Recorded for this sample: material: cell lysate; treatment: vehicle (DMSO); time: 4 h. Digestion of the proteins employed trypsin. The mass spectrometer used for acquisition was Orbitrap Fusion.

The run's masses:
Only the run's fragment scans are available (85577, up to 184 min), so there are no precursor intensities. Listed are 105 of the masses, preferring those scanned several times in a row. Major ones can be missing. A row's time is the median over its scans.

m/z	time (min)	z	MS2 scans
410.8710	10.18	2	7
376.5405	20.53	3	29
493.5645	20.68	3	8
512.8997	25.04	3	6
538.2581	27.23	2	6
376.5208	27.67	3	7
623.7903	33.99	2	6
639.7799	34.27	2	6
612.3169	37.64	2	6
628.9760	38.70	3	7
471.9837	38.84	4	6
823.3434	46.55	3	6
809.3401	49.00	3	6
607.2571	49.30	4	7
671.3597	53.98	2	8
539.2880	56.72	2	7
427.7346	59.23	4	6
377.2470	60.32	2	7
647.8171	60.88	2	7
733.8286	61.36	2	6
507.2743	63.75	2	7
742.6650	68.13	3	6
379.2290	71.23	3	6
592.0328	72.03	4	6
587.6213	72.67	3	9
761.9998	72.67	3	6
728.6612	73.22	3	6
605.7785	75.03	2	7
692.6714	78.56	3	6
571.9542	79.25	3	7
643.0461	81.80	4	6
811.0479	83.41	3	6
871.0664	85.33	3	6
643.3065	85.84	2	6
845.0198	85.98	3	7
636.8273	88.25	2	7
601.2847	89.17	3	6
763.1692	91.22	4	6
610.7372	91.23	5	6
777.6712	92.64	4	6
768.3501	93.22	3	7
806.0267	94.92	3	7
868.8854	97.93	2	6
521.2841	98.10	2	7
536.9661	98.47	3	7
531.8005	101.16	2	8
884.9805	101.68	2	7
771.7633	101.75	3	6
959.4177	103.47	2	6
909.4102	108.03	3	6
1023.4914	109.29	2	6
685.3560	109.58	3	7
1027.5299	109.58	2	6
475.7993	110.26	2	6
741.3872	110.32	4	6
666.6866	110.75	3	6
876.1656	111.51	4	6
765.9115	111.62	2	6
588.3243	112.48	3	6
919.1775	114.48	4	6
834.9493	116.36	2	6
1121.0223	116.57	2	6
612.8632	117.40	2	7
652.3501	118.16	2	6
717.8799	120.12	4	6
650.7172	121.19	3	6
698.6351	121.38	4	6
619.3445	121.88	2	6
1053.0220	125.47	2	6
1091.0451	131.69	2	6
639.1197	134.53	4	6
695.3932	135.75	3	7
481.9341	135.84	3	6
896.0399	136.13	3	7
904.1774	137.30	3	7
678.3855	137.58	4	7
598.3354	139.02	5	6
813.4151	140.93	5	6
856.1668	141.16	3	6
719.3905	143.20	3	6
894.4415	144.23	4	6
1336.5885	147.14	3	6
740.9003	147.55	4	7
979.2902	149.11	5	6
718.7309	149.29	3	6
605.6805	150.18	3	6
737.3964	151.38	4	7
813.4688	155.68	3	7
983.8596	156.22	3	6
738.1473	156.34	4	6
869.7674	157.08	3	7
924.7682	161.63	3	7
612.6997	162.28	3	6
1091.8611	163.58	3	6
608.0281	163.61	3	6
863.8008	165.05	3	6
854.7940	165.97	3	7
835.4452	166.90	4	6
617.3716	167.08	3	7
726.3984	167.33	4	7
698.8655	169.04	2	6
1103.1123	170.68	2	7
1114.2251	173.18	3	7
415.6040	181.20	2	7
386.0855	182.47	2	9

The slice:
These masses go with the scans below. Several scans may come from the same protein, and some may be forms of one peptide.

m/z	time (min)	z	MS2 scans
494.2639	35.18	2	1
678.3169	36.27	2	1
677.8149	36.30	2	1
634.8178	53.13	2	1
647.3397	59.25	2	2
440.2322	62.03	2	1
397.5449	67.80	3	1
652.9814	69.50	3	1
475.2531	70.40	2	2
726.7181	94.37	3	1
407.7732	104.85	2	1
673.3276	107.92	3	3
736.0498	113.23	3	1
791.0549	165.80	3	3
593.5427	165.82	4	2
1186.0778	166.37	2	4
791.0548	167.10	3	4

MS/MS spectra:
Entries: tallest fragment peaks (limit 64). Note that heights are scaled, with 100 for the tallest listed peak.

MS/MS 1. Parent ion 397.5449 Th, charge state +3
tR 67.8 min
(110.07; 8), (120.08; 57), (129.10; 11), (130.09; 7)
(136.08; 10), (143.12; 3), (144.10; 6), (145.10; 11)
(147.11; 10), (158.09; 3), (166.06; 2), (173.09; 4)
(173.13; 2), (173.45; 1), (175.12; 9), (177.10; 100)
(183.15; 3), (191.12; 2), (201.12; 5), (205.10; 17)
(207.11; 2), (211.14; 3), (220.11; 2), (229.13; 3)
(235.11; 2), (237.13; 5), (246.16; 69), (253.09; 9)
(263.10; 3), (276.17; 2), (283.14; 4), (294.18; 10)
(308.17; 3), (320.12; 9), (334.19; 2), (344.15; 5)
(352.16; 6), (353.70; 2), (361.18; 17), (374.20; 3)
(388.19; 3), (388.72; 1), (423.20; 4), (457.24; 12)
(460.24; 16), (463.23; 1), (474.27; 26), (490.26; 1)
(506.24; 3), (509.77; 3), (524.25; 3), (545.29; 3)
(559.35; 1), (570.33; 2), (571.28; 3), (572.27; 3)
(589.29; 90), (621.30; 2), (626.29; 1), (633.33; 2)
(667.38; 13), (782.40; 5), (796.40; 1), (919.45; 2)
Best candidate: TAVHDPIYFK (confidence 99%)
Source protein: DNA topoisomerase (ATP-hydrolyzing) (GPL26_17965, A0AA41K7V1, Enterocloster citroniae)
Fragment ions:
(110.07; 8) [imm(H)], (120.08; 57) [imm(F)], (129.10; 11) [y_1-H2O+], (130.09; 7) [y_1-NH3+]
(136.08; 10) [imm(Y)], (143.12; 3) [?], (144.10; 6) [?], (145.10; 11) [a_2+]
(147.11; 10) [y_1+], (158.09; 3) [?], (166.06; 2) [?], (173.09; 4) [b_2+]
(173.13; 2) [?], (173.45; 1) [?], (175.12; 9) [?], (177.10; 100) [?]
(183.15; 3) [?], (191.12; 2) [?], (201.12; 5) [?], (205.10; 17) [?]
(207.11; 2) [?], (211.14; 3) [?], (220.11; 2) [?], (229.13; 3) [y_3++]
(235.11; 2) [?], (237.13; 5) [?], (246.16; 69) [?], (253.09; 9) [?]
(263.10; 3) [?], (276.17; 2) [y_2-H2O+], (283.14; 4) [?], (294.18; 10) [y_2+]
(308.17; 3) [int AVH], (320.12; 9) [?], (334.19; 2) [y_5++], (344.15; 5) [?]
(352.16; 6) [int VHD], (353.70; 2) [?], (361.18; 17) [?], (374.20; 3) [?]
(388.19; 3) [?], (388.72; 1) [?], (423.20; 4) [int AVHD], (457.24; 12) [y_3+]
(460.24; 16) [y_7++], (463.23; 1) [int HDPI], (474.27; 26) [?], (490.26; 1) [?]
(506.24; 3) [b_5-H2O+], (509.77; 3) [y_8++], (524.25; 3) [b_5+], (545.29; 3) [y_9++]
(559.35; 1) [?], (570.33; 2) [y_4+], (571.28; 3) [?], (572.27; 3) [?]
(589.29; 90) [?], (621.30; 2) [b_6+], (626.29; 1) [?], (633.33; 2) [?]
(667.38; 13) [y_5+], (782.40; 5) [y_6+], (796.40; 1) [?], (919.45; 2) [?]

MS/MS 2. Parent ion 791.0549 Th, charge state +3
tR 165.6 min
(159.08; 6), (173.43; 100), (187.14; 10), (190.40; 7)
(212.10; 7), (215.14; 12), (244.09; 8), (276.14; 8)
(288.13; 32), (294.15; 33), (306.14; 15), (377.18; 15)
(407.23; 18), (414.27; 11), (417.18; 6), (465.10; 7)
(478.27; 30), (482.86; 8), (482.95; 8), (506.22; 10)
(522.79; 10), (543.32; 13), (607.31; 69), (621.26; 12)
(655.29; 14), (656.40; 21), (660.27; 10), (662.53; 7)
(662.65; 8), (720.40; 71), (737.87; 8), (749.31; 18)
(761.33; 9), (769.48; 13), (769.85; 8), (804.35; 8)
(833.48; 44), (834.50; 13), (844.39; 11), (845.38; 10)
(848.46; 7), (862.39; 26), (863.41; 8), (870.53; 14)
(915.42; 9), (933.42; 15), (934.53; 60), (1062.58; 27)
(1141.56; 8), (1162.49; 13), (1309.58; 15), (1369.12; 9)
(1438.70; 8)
Best candidate: ASFAEDQLADNFQTLIEAIM(+15.99)K (confidence 99%)
Source protein: Large ribosomal subunit protein uL1 (rplA, C0DBQ8, [Clostridium] asparagiforme)
Fragment ions:
(159.08; 6) [b_2+], (173.43; 100) [?], (187.14; 10) [int TL-CO], (190.40; 7) [?]
(212.10; 7) [?], (215.14; 12) [int TL], (244.09; 8) [int DQ], (276.14; 8) [y_2-H2O+]
(288.13; 32) [b_3-H2O+], (294.15; 33) [y_2+], (306.14; 15) [b_3+], (377.18; 15) [b_4+]
(407.23; 18) [y_3+], (414.27; 11) [y_4-CH4SO+], (417.18; 6) [?], (465.10; 7) [?]
(478.27; 30) [y_4+], (482.86; 8) [?], (482.95; 8) [?], (506.22; 10) [b_5+]
(522.79; 10) [y_9-H2O++], (543.32; 13) [y_5-CH4SO+], (607.31; 69) [y_5+], (621.26; 12) [b_6+]
(655.29; 14) [?], (656.40; 21) [y_6-CH4SO+], (660.27; 10) [?], (662.53; 7) [?]
(662.65; 8) [?], (720.40; 71) [y_6+], (737.87; 8) [?], (749.31; 18) [b_7+]
(761.33; 9) [?], (769.48; 13) [y_7-CH4SO+], (769.85; 8) [?], (804.35; 8) [?]
(833.48; 44) [y_7+], (834.50; 13) [?], (844.39; 11) [b_8-H2O+], (845.38; 10) [b_8-NH3+]
(848.46; 7) [?], (862.39; 26) [b_8+], (863.41; 8) [?], (870.53; 14) [y_8-CH4SO+]
(915.42; 9) [b_9-H2O+], (933.42; 15) [b_9+], (934.53; 60) [y_8+], (1062.58; 27) [y_9+]
(1141.56; 8) [y_20-H2O++], (1162.49; 13) [b_11+], (1309.58; 15) [b_12+], (1369.12; 9) [?]
(1438.70; 8) [y_12+]

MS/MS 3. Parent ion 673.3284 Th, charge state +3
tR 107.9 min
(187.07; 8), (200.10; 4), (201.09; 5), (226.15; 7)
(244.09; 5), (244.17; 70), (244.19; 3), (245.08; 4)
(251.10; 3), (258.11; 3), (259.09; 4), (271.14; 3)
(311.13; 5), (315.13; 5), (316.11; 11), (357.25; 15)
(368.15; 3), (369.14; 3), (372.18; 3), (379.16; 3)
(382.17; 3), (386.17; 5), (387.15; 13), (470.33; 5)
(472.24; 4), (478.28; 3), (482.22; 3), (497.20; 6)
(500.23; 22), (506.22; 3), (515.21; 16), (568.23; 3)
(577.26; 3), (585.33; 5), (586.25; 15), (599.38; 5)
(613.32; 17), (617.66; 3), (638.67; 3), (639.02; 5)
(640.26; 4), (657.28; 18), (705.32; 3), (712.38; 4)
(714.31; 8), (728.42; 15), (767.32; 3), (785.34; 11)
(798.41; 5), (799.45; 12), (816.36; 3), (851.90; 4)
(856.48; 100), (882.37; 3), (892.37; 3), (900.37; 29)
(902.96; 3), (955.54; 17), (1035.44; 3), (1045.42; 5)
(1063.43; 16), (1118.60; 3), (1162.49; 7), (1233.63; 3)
Best candidate: ADEAQAAGADYVGAEELIPK (confidence 99%)
Source protein: Large ribosomal subunit protein uL1 (rplA, C0DBQ8, [Clostridium] asparagiforme)
Fragment ions:
(187.07; 8) [b_2+], (200.10; 4) [int AQ], (201.09; 5) [int EA], (226.15; 7) [y_2-H2O+]
(244.09; 5) [int GAD], (244.17; 70) [y_2+], (244.19; 3) [?], (245.08; 4) [int DE]
(251.10; 3) [?], (258.11; 3) [int GAE], (259.09; 4) [int EE], (271.14; 3) [int AQA]
(311.13; 5) [?], (315.13; 5) [int AGAD], (316.11; 11) [b_3+], (357.25; 15) [y_3+]
(368.15; 3) [?], (369.14; 3) [b_4-H2O+], (372.18; 3) [int EEL], (379.16; 3) [?]
(382.17; 3) [?], (386.17; 5) [?], (387.15; 13) [b_4+], (470.33; 5) [y_4+]
(472.24; 4) [?], (478.28; 3) [y_9++], (482.22; 3) [?], (497.20; 6) [b_5-H2O+]
(500.23; 22) [?], (506.22; 3) [?], (515.21; 16) [b_5+], (568.23; 3) [b_6-H2O+]
(577.26; 3) [?], (585.33; 5) [?], (586.25; 15) [b_6+], (599.38; 5) [y_5+]
(613.32; 17) [?], (617.66; 3) [?], (638.67; 3) [?], (639.02; 5) [?]
(640.26; 4) [b_7-NH3+], (657.28; 18) [b_7+], (705.32; 3) [?], (712.38; 4) [?]
(714.31; 8) [b_8+], (728.42; 15) [y_6+], (767.32; 3) [b_9-H2O+], (785.34; 11) [b_9+]
(798.41; 5) [?], (799.45; 12) [y_7+], (816.36; 3) [?], (851.90; 4) [?]
(856.48; 100) [y_8+], (882.37; 3) [b_10-H2O+], (892.37; 3) [?], (900.37; 29) [b_10+]
(902.96; 3) [?], (955.54; 17) [y_9+], (1035.44; 3) [a_11+], (1045.42; 5) [b_11-H2O+]
(1063.43; 16) [b_11+], (1118.60; 3) [y_10+], (1162.49; 7) [b_12+], (1233.63; 3) [y_11+]

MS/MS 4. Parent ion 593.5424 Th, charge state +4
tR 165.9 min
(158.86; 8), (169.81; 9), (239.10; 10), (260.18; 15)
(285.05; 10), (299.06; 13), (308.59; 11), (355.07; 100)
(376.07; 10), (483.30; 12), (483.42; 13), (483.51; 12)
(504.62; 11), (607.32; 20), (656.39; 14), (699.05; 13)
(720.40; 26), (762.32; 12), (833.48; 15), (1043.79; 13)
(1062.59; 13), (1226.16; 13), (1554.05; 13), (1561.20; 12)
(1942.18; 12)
The same neutral mass as scan 2, in a different charge state and at about the same time. The peaks in common include that scan's y_5+, y_6+, y_7+ and y_9+.
Best candidate: ASFAEDQLADNFQTLIEAIM(+15.99)K (confidence 60%)
Source protein: Large ribosomal subunit protein uL1 (rplA, C0DBQ8, [Clostridium] asparagiforme), if the peptide is right
Fragment ions:
(158.86; 8) [?], (169.81; 9) [?], (239.10; 10) [?], (260.18; 15) [?]
(285.05; 10) [?], (299.06; 13) [?], (308.59; 11) [?], (355.07; 100) [?]
(376.07; 10) [?], (483.30; 12) [?], (483.42; 13) [?], (483.51; 12) [?]
(504.62; 11) [?], (607.32; 20) [y_5+], (656.39; 14) [y_6-CH4SO+], (699.05; 13) [?]
(720.40; 26) [y_6+], (762.32; 12) [?], (833.48; 15) [y_7+], (1043.79; 13) [?]
(1062.59; 13) [y_9+], (1226.16; 13) [?], (1554.05; 13) [?], (1561.20; 12) [?]
(1942.18; 12) [?]

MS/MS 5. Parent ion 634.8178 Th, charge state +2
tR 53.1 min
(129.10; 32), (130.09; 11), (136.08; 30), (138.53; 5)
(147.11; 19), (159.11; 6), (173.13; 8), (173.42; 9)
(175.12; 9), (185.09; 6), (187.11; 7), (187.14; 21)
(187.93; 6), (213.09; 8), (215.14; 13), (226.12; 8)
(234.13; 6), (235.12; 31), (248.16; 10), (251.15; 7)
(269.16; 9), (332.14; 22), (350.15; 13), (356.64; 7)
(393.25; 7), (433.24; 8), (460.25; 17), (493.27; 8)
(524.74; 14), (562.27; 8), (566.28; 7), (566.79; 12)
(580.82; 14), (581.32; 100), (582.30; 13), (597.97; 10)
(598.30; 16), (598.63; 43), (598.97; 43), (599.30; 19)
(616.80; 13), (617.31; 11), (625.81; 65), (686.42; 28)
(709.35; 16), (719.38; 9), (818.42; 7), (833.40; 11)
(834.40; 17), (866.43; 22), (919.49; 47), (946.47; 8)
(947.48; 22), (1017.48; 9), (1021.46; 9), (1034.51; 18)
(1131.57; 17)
Best candidate: HPDPIFEGQTK (confidence 99%)
Source protein: DNA topoisomerase (ATP-hydrolyzing) (GPL26_17965, A0AA41K7V1, Enterocloster citroniae)
Fragment ions:
(129.10; 32) [y_1-H2O+], (130.09; 11) [y_1-NH3+], (136.08; 30) [?], (138.53; 5) [?]
(147.11; 19) [y_1+], (159.11; 6) [?], (173.13; 8) [?], (173.42; 9) [?]
(175.12; 9) [?], (185.09; 6) [?], (187.11; 7) [?], (187.14; 21) [?]
(187.93; 6) [?], (213.09; 8) [?], (215.14; 13) [?], (226.12; 8) [?]
(234.13; 6) [?], (235.12; 31) [b_2+], (248.16; 10) [y_2+], (251.15; 7) [?]
(269.16; 9) [?], (332.14; 22) [b_3-H2O+], (350.15; 13) [b_3+], (356.64; 7) [?]
(393.25; 7) [?], (433.24; 8) [y_4+], (460.25; 17) [y_8++], (493.27; 8) [?]
(524.74; 14) [?], (562.27; 8) [?], (566.28; 7) [y_10++], (566.79; 12) [?]
(580.82; 14) [?], (581.32; 100) [?], (582.30; 13) [?], (597.97; 10) [?]
(598.30; 16) [?], (598.63; 43) [?], (598.97; 43) [?], (599.30; 19) [?]
(616.80; 13) [?], (617.31; 11) [?], (625.81; 65) [parent-H2O++], (686.42; 28) [?]
(709.35; 16) [y_6+], (719.38; 9) [?], (818.42; 7) [?], (833.40; 11) [?]
(834.40; 17) [?], (866.43; 22) [?], (919.49; 47) [y_8+], (946.47; 8) [?]
(947.48; 22) [?], (1017.48; 9) [y_9-NH3+], (1021.46; 9) [b_9+], (1034.51; 18) [y_9+]
(1131.57; 17) [y_10+]

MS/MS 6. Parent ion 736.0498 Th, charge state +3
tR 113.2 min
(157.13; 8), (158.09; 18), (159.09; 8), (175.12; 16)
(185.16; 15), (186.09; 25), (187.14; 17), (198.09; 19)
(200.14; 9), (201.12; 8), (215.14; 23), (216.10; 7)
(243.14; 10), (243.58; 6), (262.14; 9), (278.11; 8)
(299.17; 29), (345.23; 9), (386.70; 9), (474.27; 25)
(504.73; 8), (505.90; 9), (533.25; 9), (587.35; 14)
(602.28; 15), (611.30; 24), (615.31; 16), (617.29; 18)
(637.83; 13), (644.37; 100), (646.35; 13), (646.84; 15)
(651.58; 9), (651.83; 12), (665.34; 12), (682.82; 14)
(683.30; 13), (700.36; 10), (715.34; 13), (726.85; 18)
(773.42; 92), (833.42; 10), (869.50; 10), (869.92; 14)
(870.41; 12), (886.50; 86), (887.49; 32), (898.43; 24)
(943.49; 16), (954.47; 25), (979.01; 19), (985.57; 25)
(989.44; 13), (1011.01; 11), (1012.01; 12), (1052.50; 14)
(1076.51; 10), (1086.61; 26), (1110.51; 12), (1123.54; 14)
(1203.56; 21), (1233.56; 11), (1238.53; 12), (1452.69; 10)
Best candidate: AKEQYNADSITVLEGLEAVR (confidence 99%)
Source protein: DNA topoisomerase (ATP-hydrolyzing) (GPL26_17965, A0AA41K7V1, Enterocloster citroniae)
Fragment ions:
(157.13; 8) [?], (158.09; 18) [y_1-NH3+], (159.09; 8) [?], (175.12; 16) [y_1+]
(185.16; 15) [?], (186.09; 25) [int NA], (187.14; 17) [int IT-CO], (198.09; 19) [?]
(200.14; 9) [b_2+], (201.12; 8) [int SI], (215.14; 23) [int IT], (216.10; 7) [?]
(243.14; 10) [int LE], (243.58; 6) [?], (262.14; 9) [?], (278.11; 8) [int YN]
(299.17; 29) [?], (345.23; 9) [y_3+], (386.70; 9) [?], (474.27; 25) [y_4+]
(504.73; 8) [?], (505.90; 9) [?], (533.25; 9) [?], (587.35; 14) [y_5+]
(602.28; 15) [b_5-H2O+], (611.30; 24) [b_11++], (615.31; 16) [?], (617.29; 18) [?]
(637.83; 13) [?], (644.37; 100) [y_6+], (646.35; 13) [?], (646.84; 15) [?]
(651.58; 9) [?], (651.83; 12) [b_12-H2O++], (665.34; 12) [?], (682.82; 14) [?]
(683.30; 13) [?], (700.36; 10) [?], (715.34; 13) [?], (726.85; 18) [?]
(773.42; 92) [y_7+], (833.42; 10) [?], (869.50; 10) [?], (869.92; 14) [?]
(870.41; 12) [?], (886.50; 86) [y_8+], (887.49; 32) [?], (898.43; 24) [?]
(943.49; 16) [?], (954.47; 25) [?], (979.01; 19) [?], (985.57; 25) [y_9+]
(989.44; 13) [b_9-H2O+], (1011.01; 11) [?], (1012.01; 12) [?], (1052.50; 14) [?]
(1076.51; 10) [?], (1086.61; 26) [y_10+], (1110.51; 12) [?], (1123.54; 14) [?]
(1203.56; 21) [b_11-H2O+], (1233.56; 11) [?], (1238.53; 12) [?], (1452.69; 10) [?]

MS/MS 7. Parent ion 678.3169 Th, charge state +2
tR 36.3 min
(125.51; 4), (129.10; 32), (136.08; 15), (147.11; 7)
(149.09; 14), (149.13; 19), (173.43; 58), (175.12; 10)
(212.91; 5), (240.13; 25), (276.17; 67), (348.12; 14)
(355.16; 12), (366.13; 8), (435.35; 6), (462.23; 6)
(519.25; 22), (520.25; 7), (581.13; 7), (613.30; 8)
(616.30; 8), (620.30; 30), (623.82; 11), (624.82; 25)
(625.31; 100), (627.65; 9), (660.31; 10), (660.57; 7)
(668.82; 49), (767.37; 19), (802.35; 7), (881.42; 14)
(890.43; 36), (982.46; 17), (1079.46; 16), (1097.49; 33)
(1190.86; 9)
Best candidate: EKDTNFTGADTR picked at isotope +1 (confidence 99%)
Source protein: DNA topoisomerase (ATP-hydrolyzing) (GPL26_17965, A0AA41K7V1, Enterocloster citroniae)
Fragment ions:
(125.51; 4) [?], (129.10; 32) [?], (136.08; 15) [?], (147.11; 7) [?]
(149.09; 14) [?], (149.13; 19) [?], (173.43; 58) [?], (175.12; 10) [y_1+]
(212.91; 5) [?], (240.13; 25) [b_2-H2O+], (276.17; 67) [y_2+], (348.12; 14) [?]
(355.16; 12) [b_3-H2O+], (366.13; 8) [?], (435.35; 6) [?], (462.23; 6) [y_4+]
(519.25; 22) [y_5+], (520.25; 7) [?], (581.13; 7) [?], (613.30; 8) [y_11++]
(616.30; 8) [?], (620.30; 30) [y_6+], (623.82; 11) [?], (624.82; 25) [?]
(625.31; 100) [?], (627.65; 9) [?], (660.31; 10) [?], (660.57; 7) [?]
(668.82; 49) [parent-H2O++], (767.37; 19) [y_7+], (802.35; 7) [?], (881.42; 14) [y_8+]
(890.43; 36) [?], (982.46; 17) [y_9+], (1079.46; 16) [b_10+], (1097.49; 33) [y_10+]
(1190.86; 9) [?]

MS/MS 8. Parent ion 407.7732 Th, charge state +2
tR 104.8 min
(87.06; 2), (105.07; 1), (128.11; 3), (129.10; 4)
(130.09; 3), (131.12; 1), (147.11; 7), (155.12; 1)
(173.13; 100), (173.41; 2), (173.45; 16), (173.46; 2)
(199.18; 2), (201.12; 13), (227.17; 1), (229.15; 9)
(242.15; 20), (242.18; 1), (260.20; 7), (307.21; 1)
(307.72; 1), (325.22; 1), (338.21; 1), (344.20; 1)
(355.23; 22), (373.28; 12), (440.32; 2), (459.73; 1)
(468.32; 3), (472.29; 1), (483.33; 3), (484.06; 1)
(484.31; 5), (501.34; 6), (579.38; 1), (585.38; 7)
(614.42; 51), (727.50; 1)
Best candidate: SILQLLK (confidence 98%)
Source protein: ABC transporter, ATP-binding protein (CLOSTASPAR_03655, C0D315, [Clostridium] asparagiforme)
Fragment ions:
(87.06; 2) [?], (105.07; 1) [?], (128.11; 3) [?], (129.10; 4) [y_1-H2O+]
(130.09; 3) [y_1-NH3+], (131.12; 1) [?], (147.11; 7) [y_1+], (155.12; 1) [?]
(173.13; 100) [a_2+], (173.41; 2) [?], (173.45; 16) [?], (173.46; 2) [?]
(199.18; 2) [int IL-CO], (201.12; 13) [b_2+], (227.17; 1) [int IL], (229.15; 9) [?]
(242.15; 20) [int LQ], (242.18; 1) [?], (260.20; 7) [y_2+], (307.21; 1) [?]
(307.72; 1) [y_5++], (325.22; 1) [?], (338.21; 1) [?], (344.20; 1) [?]
(355.23; 22) [int ILQ], (373.28; 12) [y_3+], (440.32; 2) [?], (459.73; 1) [?]
(468.32; 3) [int ILQL], (472.29; 1) [?], (483.33; 3) [y_4-H2O+], (484.06; 1) [?]
(484.31; 5) [y_4-NH3+], (501.34; 6) [y_4+], (579.38; 1) [?], (585.38; 7) [?]
(614.42; 51) [y_5+], (727.50; 1) [y_6+]

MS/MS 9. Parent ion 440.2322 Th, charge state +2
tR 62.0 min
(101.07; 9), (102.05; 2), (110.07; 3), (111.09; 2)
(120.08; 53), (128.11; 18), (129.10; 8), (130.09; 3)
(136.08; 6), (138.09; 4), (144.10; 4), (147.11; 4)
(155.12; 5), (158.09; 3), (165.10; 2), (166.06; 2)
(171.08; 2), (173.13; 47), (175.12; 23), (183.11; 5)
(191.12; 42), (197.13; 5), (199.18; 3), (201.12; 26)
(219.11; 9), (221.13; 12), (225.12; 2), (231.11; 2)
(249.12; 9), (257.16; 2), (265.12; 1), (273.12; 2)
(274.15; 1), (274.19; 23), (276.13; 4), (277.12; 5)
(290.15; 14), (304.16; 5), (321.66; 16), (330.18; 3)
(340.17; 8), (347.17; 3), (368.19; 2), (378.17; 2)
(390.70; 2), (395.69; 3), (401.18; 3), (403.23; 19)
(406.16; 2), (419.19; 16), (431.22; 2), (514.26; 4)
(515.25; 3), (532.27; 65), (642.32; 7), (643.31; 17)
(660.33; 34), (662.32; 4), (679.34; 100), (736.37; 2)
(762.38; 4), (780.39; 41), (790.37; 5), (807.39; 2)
Best candidate: VTFEEVR (confidence 99%)
Source protein: ABC transporter, ATP-binding protein (CLOSTASPAR_03655, C0D315, [Clostridium] asparagiforme)
Fragment ions:
(101.07; 9) [?], (102.05; 2) [imm(E)], (110.07; 3) [?], (111.09; 2) [?]
(120.08; 53) [imm(F)], (128.11; 18) [?], (129.10; 8) [?], (130.09; 3) [?]
(136.08; 6) [?], (138.09; 4) [?], (144.10; 4) [?], (147.11; 4) [?]
(155.12; 5) [?], (158.09; 3) [y_1-NH3+], (165.10; 2) [?], (166.06; 2) [?]
(171.08; 2) [?], (173.13; 47) [a_2+], (175.12; 23) [y_1+], (183.11; 5) [b_2-H2O+]
(191.12; 42) [?], (197.13; 5) [?], (199.18; 3) [?], (201.12; 26) [b_2+]
(219.11; 9) [?], (221.13; 12) [int TF-CO], (225.12; 2) [?], (231.11; 2) [int TF-H2O]
(249.12; 9) [int TF], (257.16; 2) [y_2-NH3+], (265.12; 1) [?], (273.12; 2) [?]
(274.15; 1) [?], (274.19; 23) [y_2+], (276.13; 4) [?], (277.12; 5) [int FE]
(290.15; 14) [?], (304.16; 5) [?], (321.66; 16) [?], (330.18; 3) [b_3-H2O+]
(340.17; 8) [y_5++], (347.17; 3) [?], (368.19; 2) [?], (378.17; 2) [?]
(390.70; 2) [y_6++], (395.69; 3) [?], (401.18; 3) [?], (403.23; 19) [y_3+]
(406.16; 2) [int FEE], (419.19; 16) [?], (431.22; 2) [?], (514.26; 4) [y_4-H2O+]
(515.25; 3) [y_4-NH3+], (532.27; 65) [y_4+], (642.32; 7) [?], (643.31; 17) [?]
(660.33; 34) [?], (662.32; 4) [?], (679.34; 100) [y_5+], (736.37; 2) [?]
(762.38; 4) [y_6-H2O+], (780.39; 41) [y_6+], (790.37; 5) [?], (807.39; 2) [?]

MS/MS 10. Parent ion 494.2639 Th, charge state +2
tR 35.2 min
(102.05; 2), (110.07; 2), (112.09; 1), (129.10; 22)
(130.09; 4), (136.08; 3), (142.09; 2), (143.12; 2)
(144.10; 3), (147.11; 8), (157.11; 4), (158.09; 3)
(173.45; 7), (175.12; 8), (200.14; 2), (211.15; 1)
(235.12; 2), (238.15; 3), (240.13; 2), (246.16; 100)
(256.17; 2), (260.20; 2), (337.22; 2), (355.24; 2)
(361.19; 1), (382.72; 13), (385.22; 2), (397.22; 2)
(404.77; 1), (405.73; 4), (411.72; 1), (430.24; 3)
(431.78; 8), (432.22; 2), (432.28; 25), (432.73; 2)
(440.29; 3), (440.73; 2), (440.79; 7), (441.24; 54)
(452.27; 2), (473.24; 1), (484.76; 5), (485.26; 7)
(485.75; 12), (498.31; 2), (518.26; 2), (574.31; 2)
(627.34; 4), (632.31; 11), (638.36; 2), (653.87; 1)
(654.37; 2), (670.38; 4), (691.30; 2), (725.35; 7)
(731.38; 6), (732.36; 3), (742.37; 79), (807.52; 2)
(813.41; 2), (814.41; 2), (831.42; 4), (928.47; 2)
Best candidate: RVEIEDAR (confidence 99%)
Source protein: DNA topoisomerase (ATP-hydrolyzing) (GPL26_17965, A0AA41K7V1, Enterocloster citroniae)
Fragment ions:
(102.05; 2) [imm(E)], (110.07; 2) [?], (112.09; 1) [imm(R-NH3)], (129.10; 22) [?]
(130.09; 4) [?], (136.08; 3) [?], (142.09; 2) [?], (143.12; 2) [?]
(144.10; 3) [?], (147.11; 8) [?], (157.11; 4) [y_1-H2O+], (158.09; 3) [y_1-NH3+]
(173.45; 7) [?], (175.12; 8) [y_1+], (200.14; 2) [?], (211.15; 1) [?]
(235.12; 2) [?], (238.15; 3) [?], (240.13; 2) [?], (246.16; 100) [y_2+]
(256.17; 2) [?], (260.20; 2) [?], (337.22; 2) [?], (355.24; 2) [?]
(361.19; 1) [y_3+], (382.72; 13) [?], (385.22; 2) [b_3+], (397.22; 2) [?]
(404.77; 1) [?], (405.73; 4) [?], (411.72; 1) [?], (430.24; 3) [?]
(431.78; 8) [?], (432.22; 2) [?], (432.28; 25) [?], (432.73; 2) [?]
(440.29; 3) [?], (440.73; 2) [?], (440.79; 7) [?], (441.24; 54) [?]
(452.27; 2) [?], (473.24; 1) [?], (484.76; 5) [?], (485.26; 7) [parent-H2O++]
(485.75; 12) [parent-NH3++], (498.31; 2) [b_4+], (518.26; 2) [?], (574.31; 2) [?]
(627.34; 4) [b_5+], (632.31; 11) [?], (638.36; 2) [?], (653.87; 1) [?]
(654.37; 2) [?], (670.38; 4) [?], (691.30; 2) [?], (725.35; 7) [b_6-NH3+]
(731.38; 6) [?], (732.36; 3) [y_6+], (742.37; 79) [b_6+], (807.52; 2) [?]
(813.41; 2) [b_7+], (814.41; 2) [y_7-NH3+], (831.42; 4) [y_7+], (928.47; 2) [?]

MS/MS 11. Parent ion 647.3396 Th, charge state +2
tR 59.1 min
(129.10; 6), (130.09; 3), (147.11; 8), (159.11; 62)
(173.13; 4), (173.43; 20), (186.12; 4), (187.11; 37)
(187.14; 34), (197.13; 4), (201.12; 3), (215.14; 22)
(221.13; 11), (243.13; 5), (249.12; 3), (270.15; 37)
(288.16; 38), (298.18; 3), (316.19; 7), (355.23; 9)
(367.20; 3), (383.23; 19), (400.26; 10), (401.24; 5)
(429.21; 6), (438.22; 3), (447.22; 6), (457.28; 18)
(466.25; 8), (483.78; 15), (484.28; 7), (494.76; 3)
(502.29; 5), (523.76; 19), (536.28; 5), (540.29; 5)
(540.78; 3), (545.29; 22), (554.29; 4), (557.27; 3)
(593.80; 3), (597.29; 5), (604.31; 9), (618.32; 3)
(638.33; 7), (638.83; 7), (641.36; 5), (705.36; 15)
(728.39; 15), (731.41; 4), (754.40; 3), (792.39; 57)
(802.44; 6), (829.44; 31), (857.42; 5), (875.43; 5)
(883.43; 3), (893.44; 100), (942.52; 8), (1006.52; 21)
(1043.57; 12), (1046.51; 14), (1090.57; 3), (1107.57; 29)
Best candidate: SVTLTSTM(+15.99)GPGVK (confidence 99%)
Source protein: Large ribosomal subunit protein uL1 (rplA, C0DBQ8, [Clostridium] asparagiforme)
Fragment ions:
(129.10; 6) [y_1-H2O+], (130.09; 3) [y_1-NH3+], (147.11; 8) [y_1+], (159.11; 62) [a_2+]
(173.13; 4) [int VT-CO], (173.43; 20) [?], (186.12; 4) [?], (187.11; 37) [b_2+]
(187.14; 34) [int TL-CO], (197.13; 4) [int TL-H2O], (201.12; 3) [int VT], (215.14; 22) [int TL]
(221.13; 11) [?], (243.13; 5) [?], (249.12; 3) [?], (270.15; 37) [b_3-H2O+]
(288.16; 38) [b_3+], (298.18; 3) [int TLT-H2O], (316.19; 7) [int TLT], (355.23; 9) [?]
(367.20; 3) [?], (383.23; 19) [b_4-H2O+], (400.26; 10) [y_4+], (401.24; 5) [?]
(429.21; 6) [?], (438.22; 3) [y_9-H2O++], (447.22; 6) [y_9++], (457.28; 18) [y_5+]
(466.25; 8) [?], (483.78; 15) [?], (484.28; 7) [b_5-H2O+], (494.76; 3) [y_10-H2O++]
(502.29; 5) [b_5+], (523.76; 19) [?], (536.28; 5) [?], (540.29; 5) [?]
(540.78; 3) [?], (545.29; 22) [y_11-H2O++], (554.29; 4) [y_11++], (557.27; 3) [?]
(593.80; 3) [?], (597.29; 5) [?], (604.31; 9) [y_6+], (618.32; 3) [?]
(638.33; 7) [parent-H2O++], (638.83; 7) [parent-NH3++], (641.36; 5) [y_7-CH4SO+], (705.36; 15) [y_7+]
(728.39; 15) [y_8-CH4SO+], (731.41; 4) [?], (754.40; 3) [?], (792.39; 57) [y_8+]
(802.44; 6) [?], (829.44; 31) [y_9-CH4SO+], (857.42; 5) [?], (875.43; 5) [y_9-H2O+]
(883.43; 3) [?], (893.44; 100) [y_9+], (942.52; 8) [y_10-CH4SO+], (1006.52; 21) [y_10+]
(1043.57; 12) [y_11-CH4SO+], (1046.51; 14) [?], (1090.57; 3) [?], (1107.57; 29) [y_11+]

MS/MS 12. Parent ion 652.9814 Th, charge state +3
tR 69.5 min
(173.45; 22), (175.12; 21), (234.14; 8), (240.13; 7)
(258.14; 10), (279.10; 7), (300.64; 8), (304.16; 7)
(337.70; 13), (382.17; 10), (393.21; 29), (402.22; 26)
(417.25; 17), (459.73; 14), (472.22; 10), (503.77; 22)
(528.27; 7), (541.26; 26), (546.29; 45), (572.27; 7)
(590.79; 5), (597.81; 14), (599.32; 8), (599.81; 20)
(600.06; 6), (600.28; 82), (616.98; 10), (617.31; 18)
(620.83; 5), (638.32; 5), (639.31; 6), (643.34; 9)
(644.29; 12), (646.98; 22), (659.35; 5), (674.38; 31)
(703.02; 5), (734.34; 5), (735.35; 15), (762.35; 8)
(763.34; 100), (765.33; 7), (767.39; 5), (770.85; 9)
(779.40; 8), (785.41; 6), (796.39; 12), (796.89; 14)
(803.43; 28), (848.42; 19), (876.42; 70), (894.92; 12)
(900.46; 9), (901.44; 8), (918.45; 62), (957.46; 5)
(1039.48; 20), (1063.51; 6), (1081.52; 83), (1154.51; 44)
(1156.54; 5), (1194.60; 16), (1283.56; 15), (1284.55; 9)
Best candidate: RGEEQYLYDEKELER (confidence 99%)
Source protein: DNA topoisomerase (ATP-hydrolyzing) (GPL26_17965, A0AA41K7V1, Enterocloster citroniae)
Fragment ions:
(173.45; 22) [?], (175.12; 21) [y_1+], (234.14; 8) [?], (240.13; 7) [int EK-H2O]
(258.14; 10) [int EK], (279.10; 7) [int YD], (300.64; 8) [b_5++], (304.16; 7) [y_2+]
(337.70; 13) [y_5++], (382.17; 10) [b_6++], (393.21; 29) [y_6-H2O++], (402.22; 26) [y_6++]
(417.25; 17) [y_3+], (459.73; 14) [y_7++], (472.22; 10) [b_4+], (503.77; 22) [?]
(528.27; 7) [y_4-H2O+], (541.26; 26) [y_8++], (546.29; 45) [y_4+], (572.27; 7) [?]
(590.79; 5) [?], (597.81; 14) [y_9++], (599.32; 8) [?], (599.81; 20) [?]
(600.06; 6) [?], (600.28; 82) [b_5+], (616.98; 10) [?], (617.31; 18) [?]
(620.83; 5) [?], (638.32; 5) [?], (639.31; 6) [?], (643.34; 9) [?]
(644.29; 12) [?], (646.98; 22) [parent-H2O+++], (659.35; 5) [?], (674.38; 31) [y_5+]
(703.02; 5) [?], (734.34; 5) [?], (735.35; 15) [a_6+], (762.35; 8) [?]
(763.34; 100) [b_6+], (765.33; 7) [?], (767.39; 5) [?], (770.85; 9) [b_12++]
(779.40; 8) [?], (785.41; 6) [y_6-H2O+], (796.39; 12) [?], (796.89; 14) [?]
(803.43; 28) [y_6+], (848.42; 19) [a_7+], (876.42; 70) [b_7+], (894.92; 12) [?]
(900.46; 9) [?], (901.44; 8) [?], (918.45; 62) [y_7+], (957.46; 5) [?]
(1039.48; 20) [b_8+], (1063.51; 6) [y_8-H2O+], (1081.52; 83) [y_8+], (1154.51; 44) [b_9+]
(1156.54; 5) [?], (1194.60; 16) [y_9+], (1283.56; 15) [b_10+], (1284.55; 9) [?]

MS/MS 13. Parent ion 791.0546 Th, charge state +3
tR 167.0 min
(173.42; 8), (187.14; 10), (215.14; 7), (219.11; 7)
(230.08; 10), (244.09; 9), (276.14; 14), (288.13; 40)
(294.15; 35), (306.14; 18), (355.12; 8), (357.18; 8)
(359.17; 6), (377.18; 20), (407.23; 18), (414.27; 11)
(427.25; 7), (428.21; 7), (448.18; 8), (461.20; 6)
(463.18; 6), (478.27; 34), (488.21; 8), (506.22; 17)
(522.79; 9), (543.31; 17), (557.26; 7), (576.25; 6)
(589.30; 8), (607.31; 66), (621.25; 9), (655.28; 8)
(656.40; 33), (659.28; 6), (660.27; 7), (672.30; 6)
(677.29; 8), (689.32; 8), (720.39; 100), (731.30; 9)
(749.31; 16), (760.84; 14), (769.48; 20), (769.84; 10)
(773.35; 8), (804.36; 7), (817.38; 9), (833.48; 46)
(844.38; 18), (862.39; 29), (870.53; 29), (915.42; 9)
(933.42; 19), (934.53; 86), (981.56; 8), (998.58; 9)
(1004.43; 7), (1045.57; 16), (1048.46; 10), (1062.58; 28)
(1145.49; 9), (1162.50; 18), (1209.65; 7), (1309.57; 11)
Same precursor as scan 2. Shared peaks include scan 2's y_2+, y_3+, y_4+, y_5+, y_6+, y_7+, y_8+ and y_9+.
Best candidate: ASFAEDQLADNFQTLIEAIM(+15.99)K (confidence 99%)
Source protein: Large ribosomal subunit protein uL1 (rplA, C0DBQ8, [Clostridium] asparagiforme)
Fragment ions:
(173.42; 8) [?], (187.14; 10) [int TL-CO], (215.14; 7) [int TL], (219.11; 7) [int FA]
(230.08; 10) [int DN], (244.09; 9) [int DQ], (276.14; 14) [y_2-H2O+], (288.13; 40) [b_3-H2O+]
(294.15; 35) [y_2+], (306.14; 18) [b_3+], (355.12; 8) [?], (357.18; 8) [int DQL]
(359.17; 6) [b_4-H2O+], (377.18; 20) [b_4+], (407.23; 18) [y_3+], (414.27; 11) [y_4-CH4SO+]
(427.25; 7) [int LIEA], (428.21; 7) [int DQLA], (448.18; 8) [int ADNF], (461.20; 6) [int EAIM(+15.99)]
(463.18; 6) [int FAED], (478.27; 34) [y_4+], (488.21; 8) [b_5-H2O+], (506.22; 17) [b_5+]
(522.79; 9) [y_9-H2O++], (543.31; 17) [y_5-CH4SO+], (557.26; 7) [?], (576.25; 6) [?]
(589.30; 8) [y_5-H2O+], (607.31; 66) [y_5+], (621.25; 9) [b_6+], (655.28; 8) [?]
(656.40; 33) [y_6-CH4SO+], (659.28; 6) [?], (660.27; 7) [?], (672.30; 6) [?]
(677.29; 8) [?], (689.32; 8) [?], (720.39; 100) [y_6+], (731.30; 9) [b_7-H2O+]
(749.31; 16) [b_7+], (760.84; 14) [?], (769.48; 20) [y_7-CH4SO+], (769.84; 10) [?]
(773.35; 8) [?], (804.36; 7) [?], (817.38; 9) [?], (833.48; 46) [y_7+]
(844.38; 18) [b_8-H2O+], (862.39; 29) [b_8+], (870.53; 29) [y_8-CH4SO+], (915.42; 9) [b_9-H2O+]
(933.42; 19) [b_9+], (934.53; 86) [y_8+], (981.56; 8) [?], (998.58; 9) [y_9-CH4SO+]
(1004.43; 7) [?], (1045.57; 16) [y_9-NH3+], (1048.46; 10) [b_10+], (1062.58; 28) [y_9+]
(1145.49; 9) [?], (1162.50; 18) [b_11+], (1209.65; 7) [y_10+], (1309.57; 11) [b_12+]

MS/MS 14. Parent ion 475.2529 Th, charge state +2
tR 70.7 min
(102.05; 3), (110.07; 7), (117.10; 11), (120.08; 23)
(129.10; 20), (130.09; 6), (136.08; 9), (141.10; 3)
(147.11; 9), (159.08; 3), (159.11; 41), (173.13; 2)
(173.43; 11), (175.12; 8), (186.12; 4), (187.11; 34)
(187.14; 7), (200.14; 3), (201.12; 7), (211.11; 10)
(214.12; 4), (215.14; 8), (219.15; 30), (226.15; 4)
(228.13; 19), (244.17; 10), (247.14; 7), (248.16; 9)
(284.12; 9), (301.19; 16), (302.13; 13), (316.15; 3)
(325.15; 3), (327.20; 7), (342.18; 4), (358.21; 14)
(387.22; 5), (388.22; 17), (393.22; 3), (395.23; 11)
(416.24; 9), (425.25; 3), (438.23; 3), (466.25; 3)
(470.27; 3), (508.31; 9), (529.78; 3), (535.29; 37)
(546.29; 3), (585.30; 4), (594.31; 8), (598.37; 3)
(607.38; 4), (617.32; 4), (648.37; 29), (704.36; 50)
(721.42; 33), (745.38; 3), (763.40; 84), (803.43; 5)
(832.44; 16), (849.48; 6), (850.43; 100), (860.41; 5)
Best candidate: VSDIFSGPK (confidence 99%)
Source protein: ABC transporter, ATP-binding protein (CLOSTASPAR_03655, C0D315, [Clostridium] asparagiforme)
Fragment ions:
(102.05; 3) [?], (110.07; 7) [?], (117.10; 11) [?], (120.08; 23) [imm(F)]
(129.10; 20) [y_1-H2O+], (130.09; 6) [y_1-NH3+], (136.08; 9) [?], (141.10; 3) [?]
(147.11; 9) [y_1+], (159.08; 3) [?], (159.11; 41) [a_2+], (173.13; 2) [?]
(173.43; 11) [?], (175.12; 8) [?], (186.12; 4) [?], (187.11; 34) [b_2+]
(187.14; 7) [?], (200.14; 3) [?], (201.12; 7) [?], (211.11; 10) [?]
(214.12; 4) [?], (215.14; 8) [?], (219.15; 30) [?], (226.15; 4) [y_2-H2O+]
(228.13; 19) [?], (244.17; 10) [y_2+], (247.14; 7) [?], (248.16; 9) [?]
(284.12; 9) [b_3-H2O+], (301.19; 16) [y_3+], (302.13; 13) [b_3+], (316.15; 3) [int SDI]
(325.15; 3) [?], (327.20; 7) [?], (342.18; 4) [?], (358.21; 14) [?]
(387.22; 5) [?], (388.22; 17) [y_4+], (393.22; 3) [?], (395.23; 11) [?]
(416.24; 9) [?], (425.25; 3) [?], (438.23; 3) [?], (466.25; 3) [?]
(470.27; 3) [?], (508.31; 9) [?], (529.78; 3) [?], (535.29; 37) [y_5+]
(546.29; 3) [?], (585.30; 4) [?], (594.31; 8) [?], (598.37; 3) [?]
(607.38; 4) [?], (617.32; 4) [?], (648.37; 29) [y_6+], (704.36; 50) [?]
(721.42; 33) [?], (745.38; 3) [y_7-H2O+], (763.40; 84) [y_7+], (803.43; 5) [?]
(832.44; 16) [?], (849.48; 6) [?], (850.43; 100) [y_8+], (860.41; 5) [?]
Looks chimeric with: VQNVLFTK (2+), giving 228.13 = b_2+ | 248.16 = y_2+ | 342.18 = b_3+ | 395.23 = y_3+ | 508.31 = y_4+ | 607.38 = y_5+ | 721.42 = y_6+ | 849.48 = y_7+

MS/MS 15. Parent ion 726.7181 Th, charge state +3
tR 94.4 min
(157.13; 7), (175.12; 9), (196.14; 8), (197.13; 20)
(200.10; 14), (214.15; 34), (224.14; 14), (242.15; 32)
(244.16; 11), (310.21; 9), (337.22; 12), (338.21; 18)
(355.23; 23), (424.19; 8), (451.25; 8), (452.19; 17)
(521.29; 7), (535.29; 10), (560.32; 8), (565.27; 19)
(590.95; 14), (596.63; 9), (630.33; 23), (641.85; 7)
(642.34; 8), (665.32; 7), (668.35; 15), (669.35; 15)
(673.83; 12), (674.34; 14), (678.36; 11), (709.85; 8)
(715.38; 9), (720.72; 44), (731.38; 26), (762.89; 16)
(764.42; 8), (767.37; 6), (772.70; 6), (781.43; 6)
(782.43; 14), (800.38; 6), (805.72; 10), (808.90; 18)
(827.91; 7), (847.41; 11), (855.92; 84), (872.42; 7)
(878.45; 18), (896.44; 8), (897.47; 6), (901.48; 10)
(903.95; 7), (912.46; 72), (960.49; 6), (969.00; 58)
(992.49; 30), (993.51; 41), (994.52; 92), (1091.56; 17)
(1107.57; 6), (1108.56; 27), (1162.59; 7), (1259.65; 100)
Best candidate: QLILGEAGHPAVNFGNSGQIR (confidence 99%)
Source protein: ABC transporter, ATP-binding protein (CLOSTASPAR_03655, C0D315, [Clostridium] asparagiforme)
Fragment ions:
(157.13; 7) [?], (175.12; 9) [y_1+], (196.14; 8) [?], (197.13; 20) [?]
(200.10; 14) [?], (214.15; 34) [a_2+], (224.14; 14) [b_2-H2O+], (242.15; 32) [b_2+]
(244.16; 11) [?], (310.21; 9) [?], (337.22; 12) [b_3-H2O+], (338.21; 18) [b_3-NH3+]
(355.23; 23) [b_3+], (424.19; 8) [?], (451.25; 8) [b_9-H2O++], (452.19; 17) [?]
(521.29; 7) [?], (535.29; 10) [b_11-H2O++], (560.32; 8) [y_5+], (565.27; 19) [?]
(590.95; 14) [?], (596.63; 9) [?], (630.33; 23) [y_12++], (641.85; 7) [b_13-H2O++]
(642.34; 8) [b_13-NH3++], (665.32; 7) [?], (668.35; 15) [?], (669.35; 15) [?]
(673.83; 12) [?], (674.34; 14) [?], (678.36; 11) [?], (709.85; 8) [?]
(715.38; 9) [b_14-H2O++], (720.72; 44) [parent-H2O+++], (731.38; 26) [y_7+], (762.89; 16) [y_15++]
(764.42; 8) [?], (767.37; 6) [?], (772.70; 6) [?], (781.43; 6) [?]
(782.43; 14) [b_8+], (800.38; 6) [?], (805.72; 10) [?], (808.90; 18) [?]
(827.91; 7) [?], (847.41; 11) [y_17-NH3++], (855.92; 84) [y_17++], (872.42; 7) [?]
(878.45; 18) [y_8+], (896.44; 8) [?], (897.47; 6) [?], (901.48; 10) [b_9-H2O+]
(903.95; 7) [y_18-NH3++], (912.46; 72) [y_18++], (960.49; 6) [y_19-NH3++], (969.00; 58) [y_19++]
(992.49; 30) [y_9+], (993.51; 41) [b_20-H2O++], (994.52; 92) [?], (1091.56; 17) [y_10+]
(1107.57; 6) [?], (1108.56; 27) [?], (1162.59; 7) [y_11+], (1259.65; 100) [y_12+]

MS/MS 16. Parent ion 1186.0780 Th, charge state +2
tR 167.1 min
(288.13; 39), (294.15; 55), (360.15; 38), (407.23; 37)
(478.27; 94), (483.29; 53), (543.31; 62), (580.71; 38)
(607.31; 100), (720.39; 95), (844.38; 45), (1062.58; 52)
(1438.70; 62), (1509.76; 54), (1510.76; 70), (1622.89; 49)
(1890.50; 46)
Same neutral mass as scan 13, at another charge and at about the same time. Shared peaks include scan 13's y_2+, y_3+, y_4+, y_5+, y_6+ and y_9+.
Best candidate: ASFAEDQLADNFQTLIEAIM(+15.99)K (confidence 90%)
Source protein: Large ribosomal subunit protein uL1 (rplA, C0DBQ8, [Clostridium] asparagiforme)
Fragment ions:
(288.13; 39) [b_3-H2O+], (294.15; 55) [y_2+], (360.15; 38) [?], (407.23; 37) [y_3+]
(478.27; 94) [y_4+], (483.29; 53) [?], (543.31; 62) [y_5-CH4SO+], (580.71; 38) [?]
(607.31; 100) [y_5+], (720.39; 95) [y_6+], (844.38; 45) [b_8-H2O+], (1062.58; 52) [y_9+]
(1438.70; 62) [?], (1509.76; 54) [y_13+], (1510.76; 70) [y_13+ iso1], (1622.89; 49) [?]
(1890.50; 46) [?]

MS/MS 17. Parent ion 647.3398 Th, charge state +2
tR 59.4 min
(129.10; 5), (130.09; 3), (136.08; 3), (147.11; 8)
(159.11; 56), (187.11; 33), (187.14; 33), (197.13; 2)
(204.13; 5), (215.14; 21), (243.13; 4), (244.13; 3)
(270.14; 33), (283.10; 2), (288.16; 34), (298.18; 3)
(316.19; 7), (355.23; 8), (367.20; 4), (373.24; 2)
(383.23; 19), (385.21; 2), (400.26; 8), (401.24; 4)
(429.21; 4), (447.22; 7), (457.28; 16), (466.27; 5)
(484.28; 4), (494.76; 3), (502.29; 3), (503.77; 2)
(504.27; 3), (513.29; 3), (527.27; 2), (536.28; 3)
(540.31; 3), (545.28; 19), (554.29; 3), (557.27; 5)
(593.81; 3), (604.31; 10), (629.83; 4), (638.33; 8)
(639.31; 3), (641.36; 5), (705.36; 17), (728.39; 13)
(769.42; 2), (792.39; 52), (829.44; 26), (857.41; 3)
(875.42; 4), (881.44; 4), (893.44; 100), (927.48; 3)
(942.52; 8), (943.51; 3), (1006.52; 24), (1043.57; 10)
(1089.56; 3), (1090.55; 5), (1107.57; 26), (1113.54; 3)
The same precursor as scan 11 and at about the same time. Recurring here: that scan's y_6+, y_7+, y_8+, y_9+, y_9++, y_10+, y_11+ and y_11++.
Best candidate: SVTLTSTM(+15.99)GPGVK (confidence 99%)
Source protein: Large ribosomal subunit protein uL1 (rplA, C0DBQ8, [Clostridium] asparagiforme)
Fragment ions:
(129.10; 5) [y_1-H2O+], (130.09; 3) [y_1-NH3+], (136.08; 3) [?], (147.11; 8) [y_1+]
(159.11; 56) [a_2+], (187.11; 33) [b_2+], (187.14; 33) [int TL-CO], (197.13; 2) [int TL-H2O]
(204.13; 5) [?], (215.14; 21) [int TL], (243.13; 4) [?], (244.13; 3) [?]
(270.14; 33) [b_3-H2O+], (283.10; 2) [?], (288.16; 34) [b_3+], (298.18; 3) [int TLT-H2O]
(316.19; 7) [int TLT], (355.23; 8) [?], (367.20; 4) [?], (373.24; 2) [a_4+]
(383.23; 19) [b_4-H2O+], (385.21; 2) [?], (400.26; 8) [y_4+], (401.24; 4) [b_4+]
(429.21; 4) [?], (447.22; 7) [y_9++], (457.28; 16) [y_5+], (466.27; 5) [?]
(484.28; 4) [b_5-H2O+], (494.76; 3) [y_10-H2O++], (502.29; 3) [b_5+], (503.77; 2) [y_10++]
(504.27; 3) [?], (513.29; 3) [?], (527.27; 2) [?], (536.28; 3) [?]
(540.31; 3) [y_6-CH4SO+], (545.28; 19) [y_11-H2O++], (554.29; 3) [y_11++], (557.27; 5) [?]
(593.81; 3) [?], (604.31; 10) [y_6+], (629.83; 4) [?], (638.33; 8) [parent-H2O++]
(639.31; 3) [?], (641.36; 5) [y_7-CH4SO+], (705.36; 17) [y_7+], (728.39; 13) [y_8-CH4SO+]
(769.42; 2) [?], (792.39; 52) [y_8+], (829.44; 26) [y_9-CH4SO+], (857.41; 3) [?]
(875.42; 4) [y_9-H2O+], (881.44; 4) [?], (893.44; 100) [y_9+], (927.48; 3) [b_10-CH4SO+]
(942.52; 8) [y_10-CH4SO+], (943.51; 3) [?], (1006.52; 24) [y_10+], (1043.57; 10) [y_11-CH4SO+]
(1089.56; 3) [y_11-H2O+], (1090.55; 5) [y_11-NH3+], (1107.57; 26) [y_11+], (1113.54; 3) [?]

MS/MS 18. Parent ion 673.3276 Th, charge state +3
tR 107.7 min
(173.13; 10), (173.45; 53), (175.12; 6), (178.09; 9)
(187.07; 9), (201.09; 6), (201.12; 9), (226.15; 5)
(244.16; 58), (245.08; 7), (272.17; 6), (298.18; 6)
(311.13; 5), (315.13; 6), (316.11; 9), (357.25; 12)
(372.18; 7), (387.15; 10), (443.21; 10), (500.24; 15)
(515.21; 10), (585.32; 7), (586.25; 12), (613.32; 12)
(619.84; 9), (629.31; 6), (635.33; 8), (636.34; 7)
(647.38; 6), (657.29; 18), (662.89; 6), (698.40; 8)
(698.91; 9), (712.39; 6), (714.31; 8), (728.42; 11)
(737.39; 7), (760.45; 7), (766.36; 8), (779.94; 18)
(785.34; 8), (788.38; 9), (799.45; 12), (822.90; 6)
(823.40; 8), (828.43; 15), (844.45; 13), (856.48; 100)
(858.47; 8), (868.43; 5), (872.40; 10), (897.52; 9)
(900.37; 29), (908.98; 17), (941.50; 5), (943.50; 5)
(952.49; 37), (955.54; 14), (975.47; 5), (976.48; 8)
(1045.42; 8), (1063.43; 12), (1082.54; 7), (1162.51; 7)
Same precursor as scan 3 and at about the same time. Recurring here: that scan's b_11+, b_12+, y_2+, y_3+, y_6+, y_7+, y_8+ and y_9+.
Best candidate: ADEAQAAGADYVGAEELIPK (confidence 99%)
Source protein: Large ribosomal subunit protein uL1 (rplA, C0DBQ8, [Clostridium] asparagiforme)
Fragment ions:
(173.13; 10) [?], (173.45; 53) [?], (175.12; 6) [?], (178.09; 9) [?]
(187.07; 9) [b_2+], (201.09; 6) [int EA], (201.12; 9) [?], (226.15; 5) [y_2-H2O+]
(244.16; 58) [y_2+], (245.08; 7) [int DE], (272.17; 6) [?], (298.18; 6) [?]
(311.13; 5) [?], (315.13; 6) [int AGAD], (316.11; 9) [b_3+], (357.25; 12) [y_3+]
(372.18; 7) [int EEL], (387.15; 10) [b_4+], (443.21; 10) [int AEEL], (500.24; 15) [?]
(515.21; 10) [b_5+], (585.32; 7) [?], (586.25; 12) [b_6+], (613.32; 12) [?]
(619.84; 9) [?], (629.31; 6) [?], (635.33; 8) [?], (636.34; 7) [?]
(647.38; 6) [?], (657.29; 18) [b_7+], (662.89; 6) [?], (698.40; 8) [?]
(698.91; 9) [?], (712.39; 6) [?], (714.31; 8) [b_8+], (728.42; 11) [y_6+]
(737.39; 7) [?], (760.45; 7) [?], (766.36; 8) [?], (779.94; 18) [?]
(785.34; 8) [b_9+], (788.38; 9) [?], (799.45; 12) [y_7+], (822.90; 6) [?]
(823.40; 8) [?], (828.43; 15) [?], (844.45; 13) [?], (856.48; 100) [y_8+]
(858.47; 8) [?], (868.43; 5) [?], (872.40; 10) [?], (897.52; 9) [?]
(900.37; 29) [b_10+], (908.98; 17) [?], (941.50; 5) [?], (943.50; 5) [?]
(952.49; 37) [?], (955.54; 14) [y_9+], (975.47; 5) [?], (976.48; 8) [?]
(1045.42; 8) [b_11-H2O+], (1063.43; 12) [b_11+], (1082.54; 7) [?], (1162.51; 7) [b_12+]

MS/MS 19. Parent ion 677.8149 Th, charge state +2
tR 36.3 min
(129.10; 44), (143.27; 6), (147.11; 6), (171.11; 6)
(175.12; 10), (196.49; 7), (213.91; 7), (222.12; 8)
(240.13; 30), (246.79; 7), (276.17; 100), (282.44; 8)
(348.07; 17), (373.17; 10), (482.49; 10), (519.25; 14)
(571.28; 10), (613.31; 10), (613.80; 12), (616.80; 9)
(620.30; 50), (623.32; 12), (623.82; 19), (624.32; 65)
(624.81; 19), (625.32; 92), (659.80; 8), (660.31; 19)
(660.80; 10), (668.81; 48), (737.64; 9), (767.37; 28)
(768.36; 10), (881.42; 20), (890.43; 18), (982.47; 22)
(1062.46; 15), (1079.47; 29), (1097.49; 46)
Best candidate: EKDTNFTGADTR (confidence 99%)
Source protein: DNA topoisomerase (ATP-hydrolyzing) (GPL26_17965, A0AA41K7V1, Enterocloster citroniae)
Fragment ions:
(129.10; 44) [?], (143.27; 6) [?], (147.11; 6) [?], (171.11; 6) [?]
(175.12; 10) [y_1+], (196.49; 7) [?], (213.91; 7) [?], (222.12; 8) [?]
(240.13; 30) [b_2-H2O+], (246.79; 7) [?], (276.17; 100) [y_2+], (282.44; 8) [?]
(348.07; 17) [?], (373.17; 10) [b_3+], (482.49; 10) [?], (519.25; 14) [y_5+]
(571.28; 10) [?], (613.31; 10) [?], (613.80; 12) [?], (616.80; 9) [?]
(620.30; 50) [y_6+], (623.32; 12) [?], (623.82; 19) [?], (624.32; 65) [?]
(624.81; 19) [?], (625.32; 92) [?], (659.80; 8) [?], (660.31; 19) [?]
(660.80; 10) [?], (668.81; 48) [parent-H2O++], (737.64; 9) [?], (767.37; 28) [y_7+]
(768.36; 10) [?], (881.42; 20) [y_8+], (890.43; 18) [?], (982.47; 22) [y_9+]
(1062.46; 15) [?], (1079.47; 29) [b_10+], (1097.49; 46) [y_10+]

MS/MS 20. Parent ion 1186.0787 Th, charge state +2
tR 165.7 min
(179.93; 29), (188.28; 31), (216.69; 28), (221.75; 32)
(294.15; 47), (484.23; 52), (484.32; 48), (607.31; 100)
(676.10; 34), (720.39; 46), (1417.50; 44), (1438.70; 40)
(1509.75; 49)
Same neutral mass as scan 2, at another charge and at about the same time. The peaks in common include scan 2's y_2+, y_5+, y_6+ and y_12+.
Best candidate: ASFAEDQLADNFQTLIEAIM(+15.99)K (confidence 90%)
Source protein: Large ribosomal subunit protein uL1 (rplA, C0DBQ8, [Clostridium] asparagiforme)
Fragment ions:
(179.93; 29) [?], (188.28; 31) [?], (216.69; 28) [?], (221.75; 32) [?]
(294.15; 47) [y_2+], (484.23; 52) [?], (484.32; 48) [?], (607.31; 100) [y_5+]
(676.10; 34) [?], (720.39; 46) [y_6+], (1417.50; 44) [?], (1438.70; 40) [y_12+]
(1509.75; 49) [y_13+]

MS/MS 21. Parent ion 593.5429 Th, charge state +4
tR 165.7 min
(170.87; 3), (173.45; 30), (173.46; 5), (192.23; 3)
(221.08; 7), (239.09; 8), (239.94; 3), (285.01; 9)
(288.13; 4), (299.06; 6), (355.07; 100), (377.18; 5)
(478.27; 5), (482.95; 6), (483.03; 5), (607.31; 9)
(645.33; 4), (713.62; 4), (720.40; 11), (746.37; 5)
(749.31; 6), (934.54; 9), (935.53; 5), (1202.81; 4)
Same neutral mass as scan 2, at another charge and at about the same time. The peaks in common include scan 2's b_4+, b_7+, y_4+, y_5+, y_6+ and y_8+.
Best candidate: ASFAEDQLADNFQTLIEAIM(+15.99)K (confidence 90%)
Source protein: Large ribosomal subunit protein uL1 (rplA, C0DBQ8, [Clostridium] asparagiforme)
Fragment ions:
(170.87; 3) [?], (173.45; 30) [?], (173.46; 5) [?], (192.23; 3) [?]
(221.08; 7) [?], (239.09; 8) [?], (239.94; 3) [?], (285.01; 9) [?]
(288.13; 4) [b_3-H2O+], (299.06; 6) [?], (355.07; 100) [?], (377.18; 5) [b_4+]
(478.27; 5) [y_4+], (482.95; 6) [?], (483.03; 5) [?], (607.31; 9) [y_5+]
(645.33; 4) [?], (713.62; 4) [?], (720.40; 11) [y_6+], (746.37; 5) [y_13-H2O++]
(749.31; 6) [b_7+], (934.54; 9) [y_8+], (935.53; 5) [?], (1202.81; 4) [?]

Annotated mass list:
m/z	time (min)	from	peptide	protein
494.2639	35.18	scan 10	RVEIEDAR	DNA topoisomerase (ATP-hydrolyzing) (A0AA41K7V1)
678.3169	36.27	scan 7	EKDTNFTGADTR picked at isotope +1	DNA topoisomerase (ATP-hydrolyzing) (A0AA41K7V1)
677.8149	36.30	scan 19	EKDTNFTGADTR	DNA topoisomerase (ATP-hydrolyzing) (A0AA41K7V1)
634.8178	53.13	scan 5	HPDPIFEGQTK	DNA topoisomerase (ATP-hydrolyzing) (A0AA41K7V1)
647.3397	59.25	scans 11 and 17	SVTLTSTM(+15.99)GPGVK	rplA
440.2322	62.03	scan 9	VTFEEVR	ABC transporter, ATP-binding protein (C0D315)
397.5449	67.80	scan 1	TAVHDPIYFK	DNA topoisomerase (ATP-hydrolyzing) (A0AA41K7V1)
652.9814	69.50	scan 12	RGEEQYLYDEKELER	DNA topoisomerase (ATP-hydrolyzing) (A0AA41K7V1)
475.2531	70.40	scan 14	VSDIFSGPK	ABC transporter, ATP-binding protein (C0D315)
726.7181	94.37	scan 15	QLILGEAGHPAVNFGNSGQIR	ABC transporter, ATP-binding protein (C0D315)
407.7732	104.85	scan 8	SILQLLK	ABC transporter, ATP-binding protein (C0D315)
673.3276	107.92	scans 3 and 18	ADEAQAAGADYVGAEELIPK	rplA
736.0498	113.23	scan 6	AKEQYNADSITVLEGLEAVR	DNA topoisomerase (ATP-hydrolyzing) (A0AA41K7V1)
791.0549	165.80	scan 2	ASFAEDQLADNFQTLIEAIM(+15.99)K	rplA
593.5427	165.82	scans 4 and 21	ASFAEDQLADNFQTLIEAIM(+15.99)K	rplA
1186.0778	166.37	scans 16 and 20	ASFAEDQLADNFQTLIEAIM(+15.99)K	rplA
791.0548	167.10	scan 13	ASFAEDQLADNFQTLIEAIM(+15.99)K	rplA

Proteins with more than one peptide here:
- Scans 1, 5, 6, 7, 10, 12 and 19: 6 peptides of DNA topoisomerase (ATP-hydrolyzing) (GPL26_17965, A0AA41K7V1, Enterocloster citroniae). These scans cover residues 2-21, 239-248, 309-320, 331-341, 547-561 and 600-607 of its 639 residues.
- Scans 2, 3, 11, 13, 16, 17, 18, 20 and 21: 3 peptides of Large ribosomal subunit protein uL1 (rplA, C0DBQ8, [Clostridium] asparagiforme). These scans cover residues 83-102, 178-198 and 211-223 of its 231 residues. Scan 4 may belong here too.
- Scans 8, 9, 14 and 15: 4 peptides of ABC transporter, ATP-binding protein (CLOSTASPAR_03655, C0D315, [Clostridium] asparagiforme). These scans cover residues 63-69, 110-118, 124-144 and 209-215 of its 215 residues.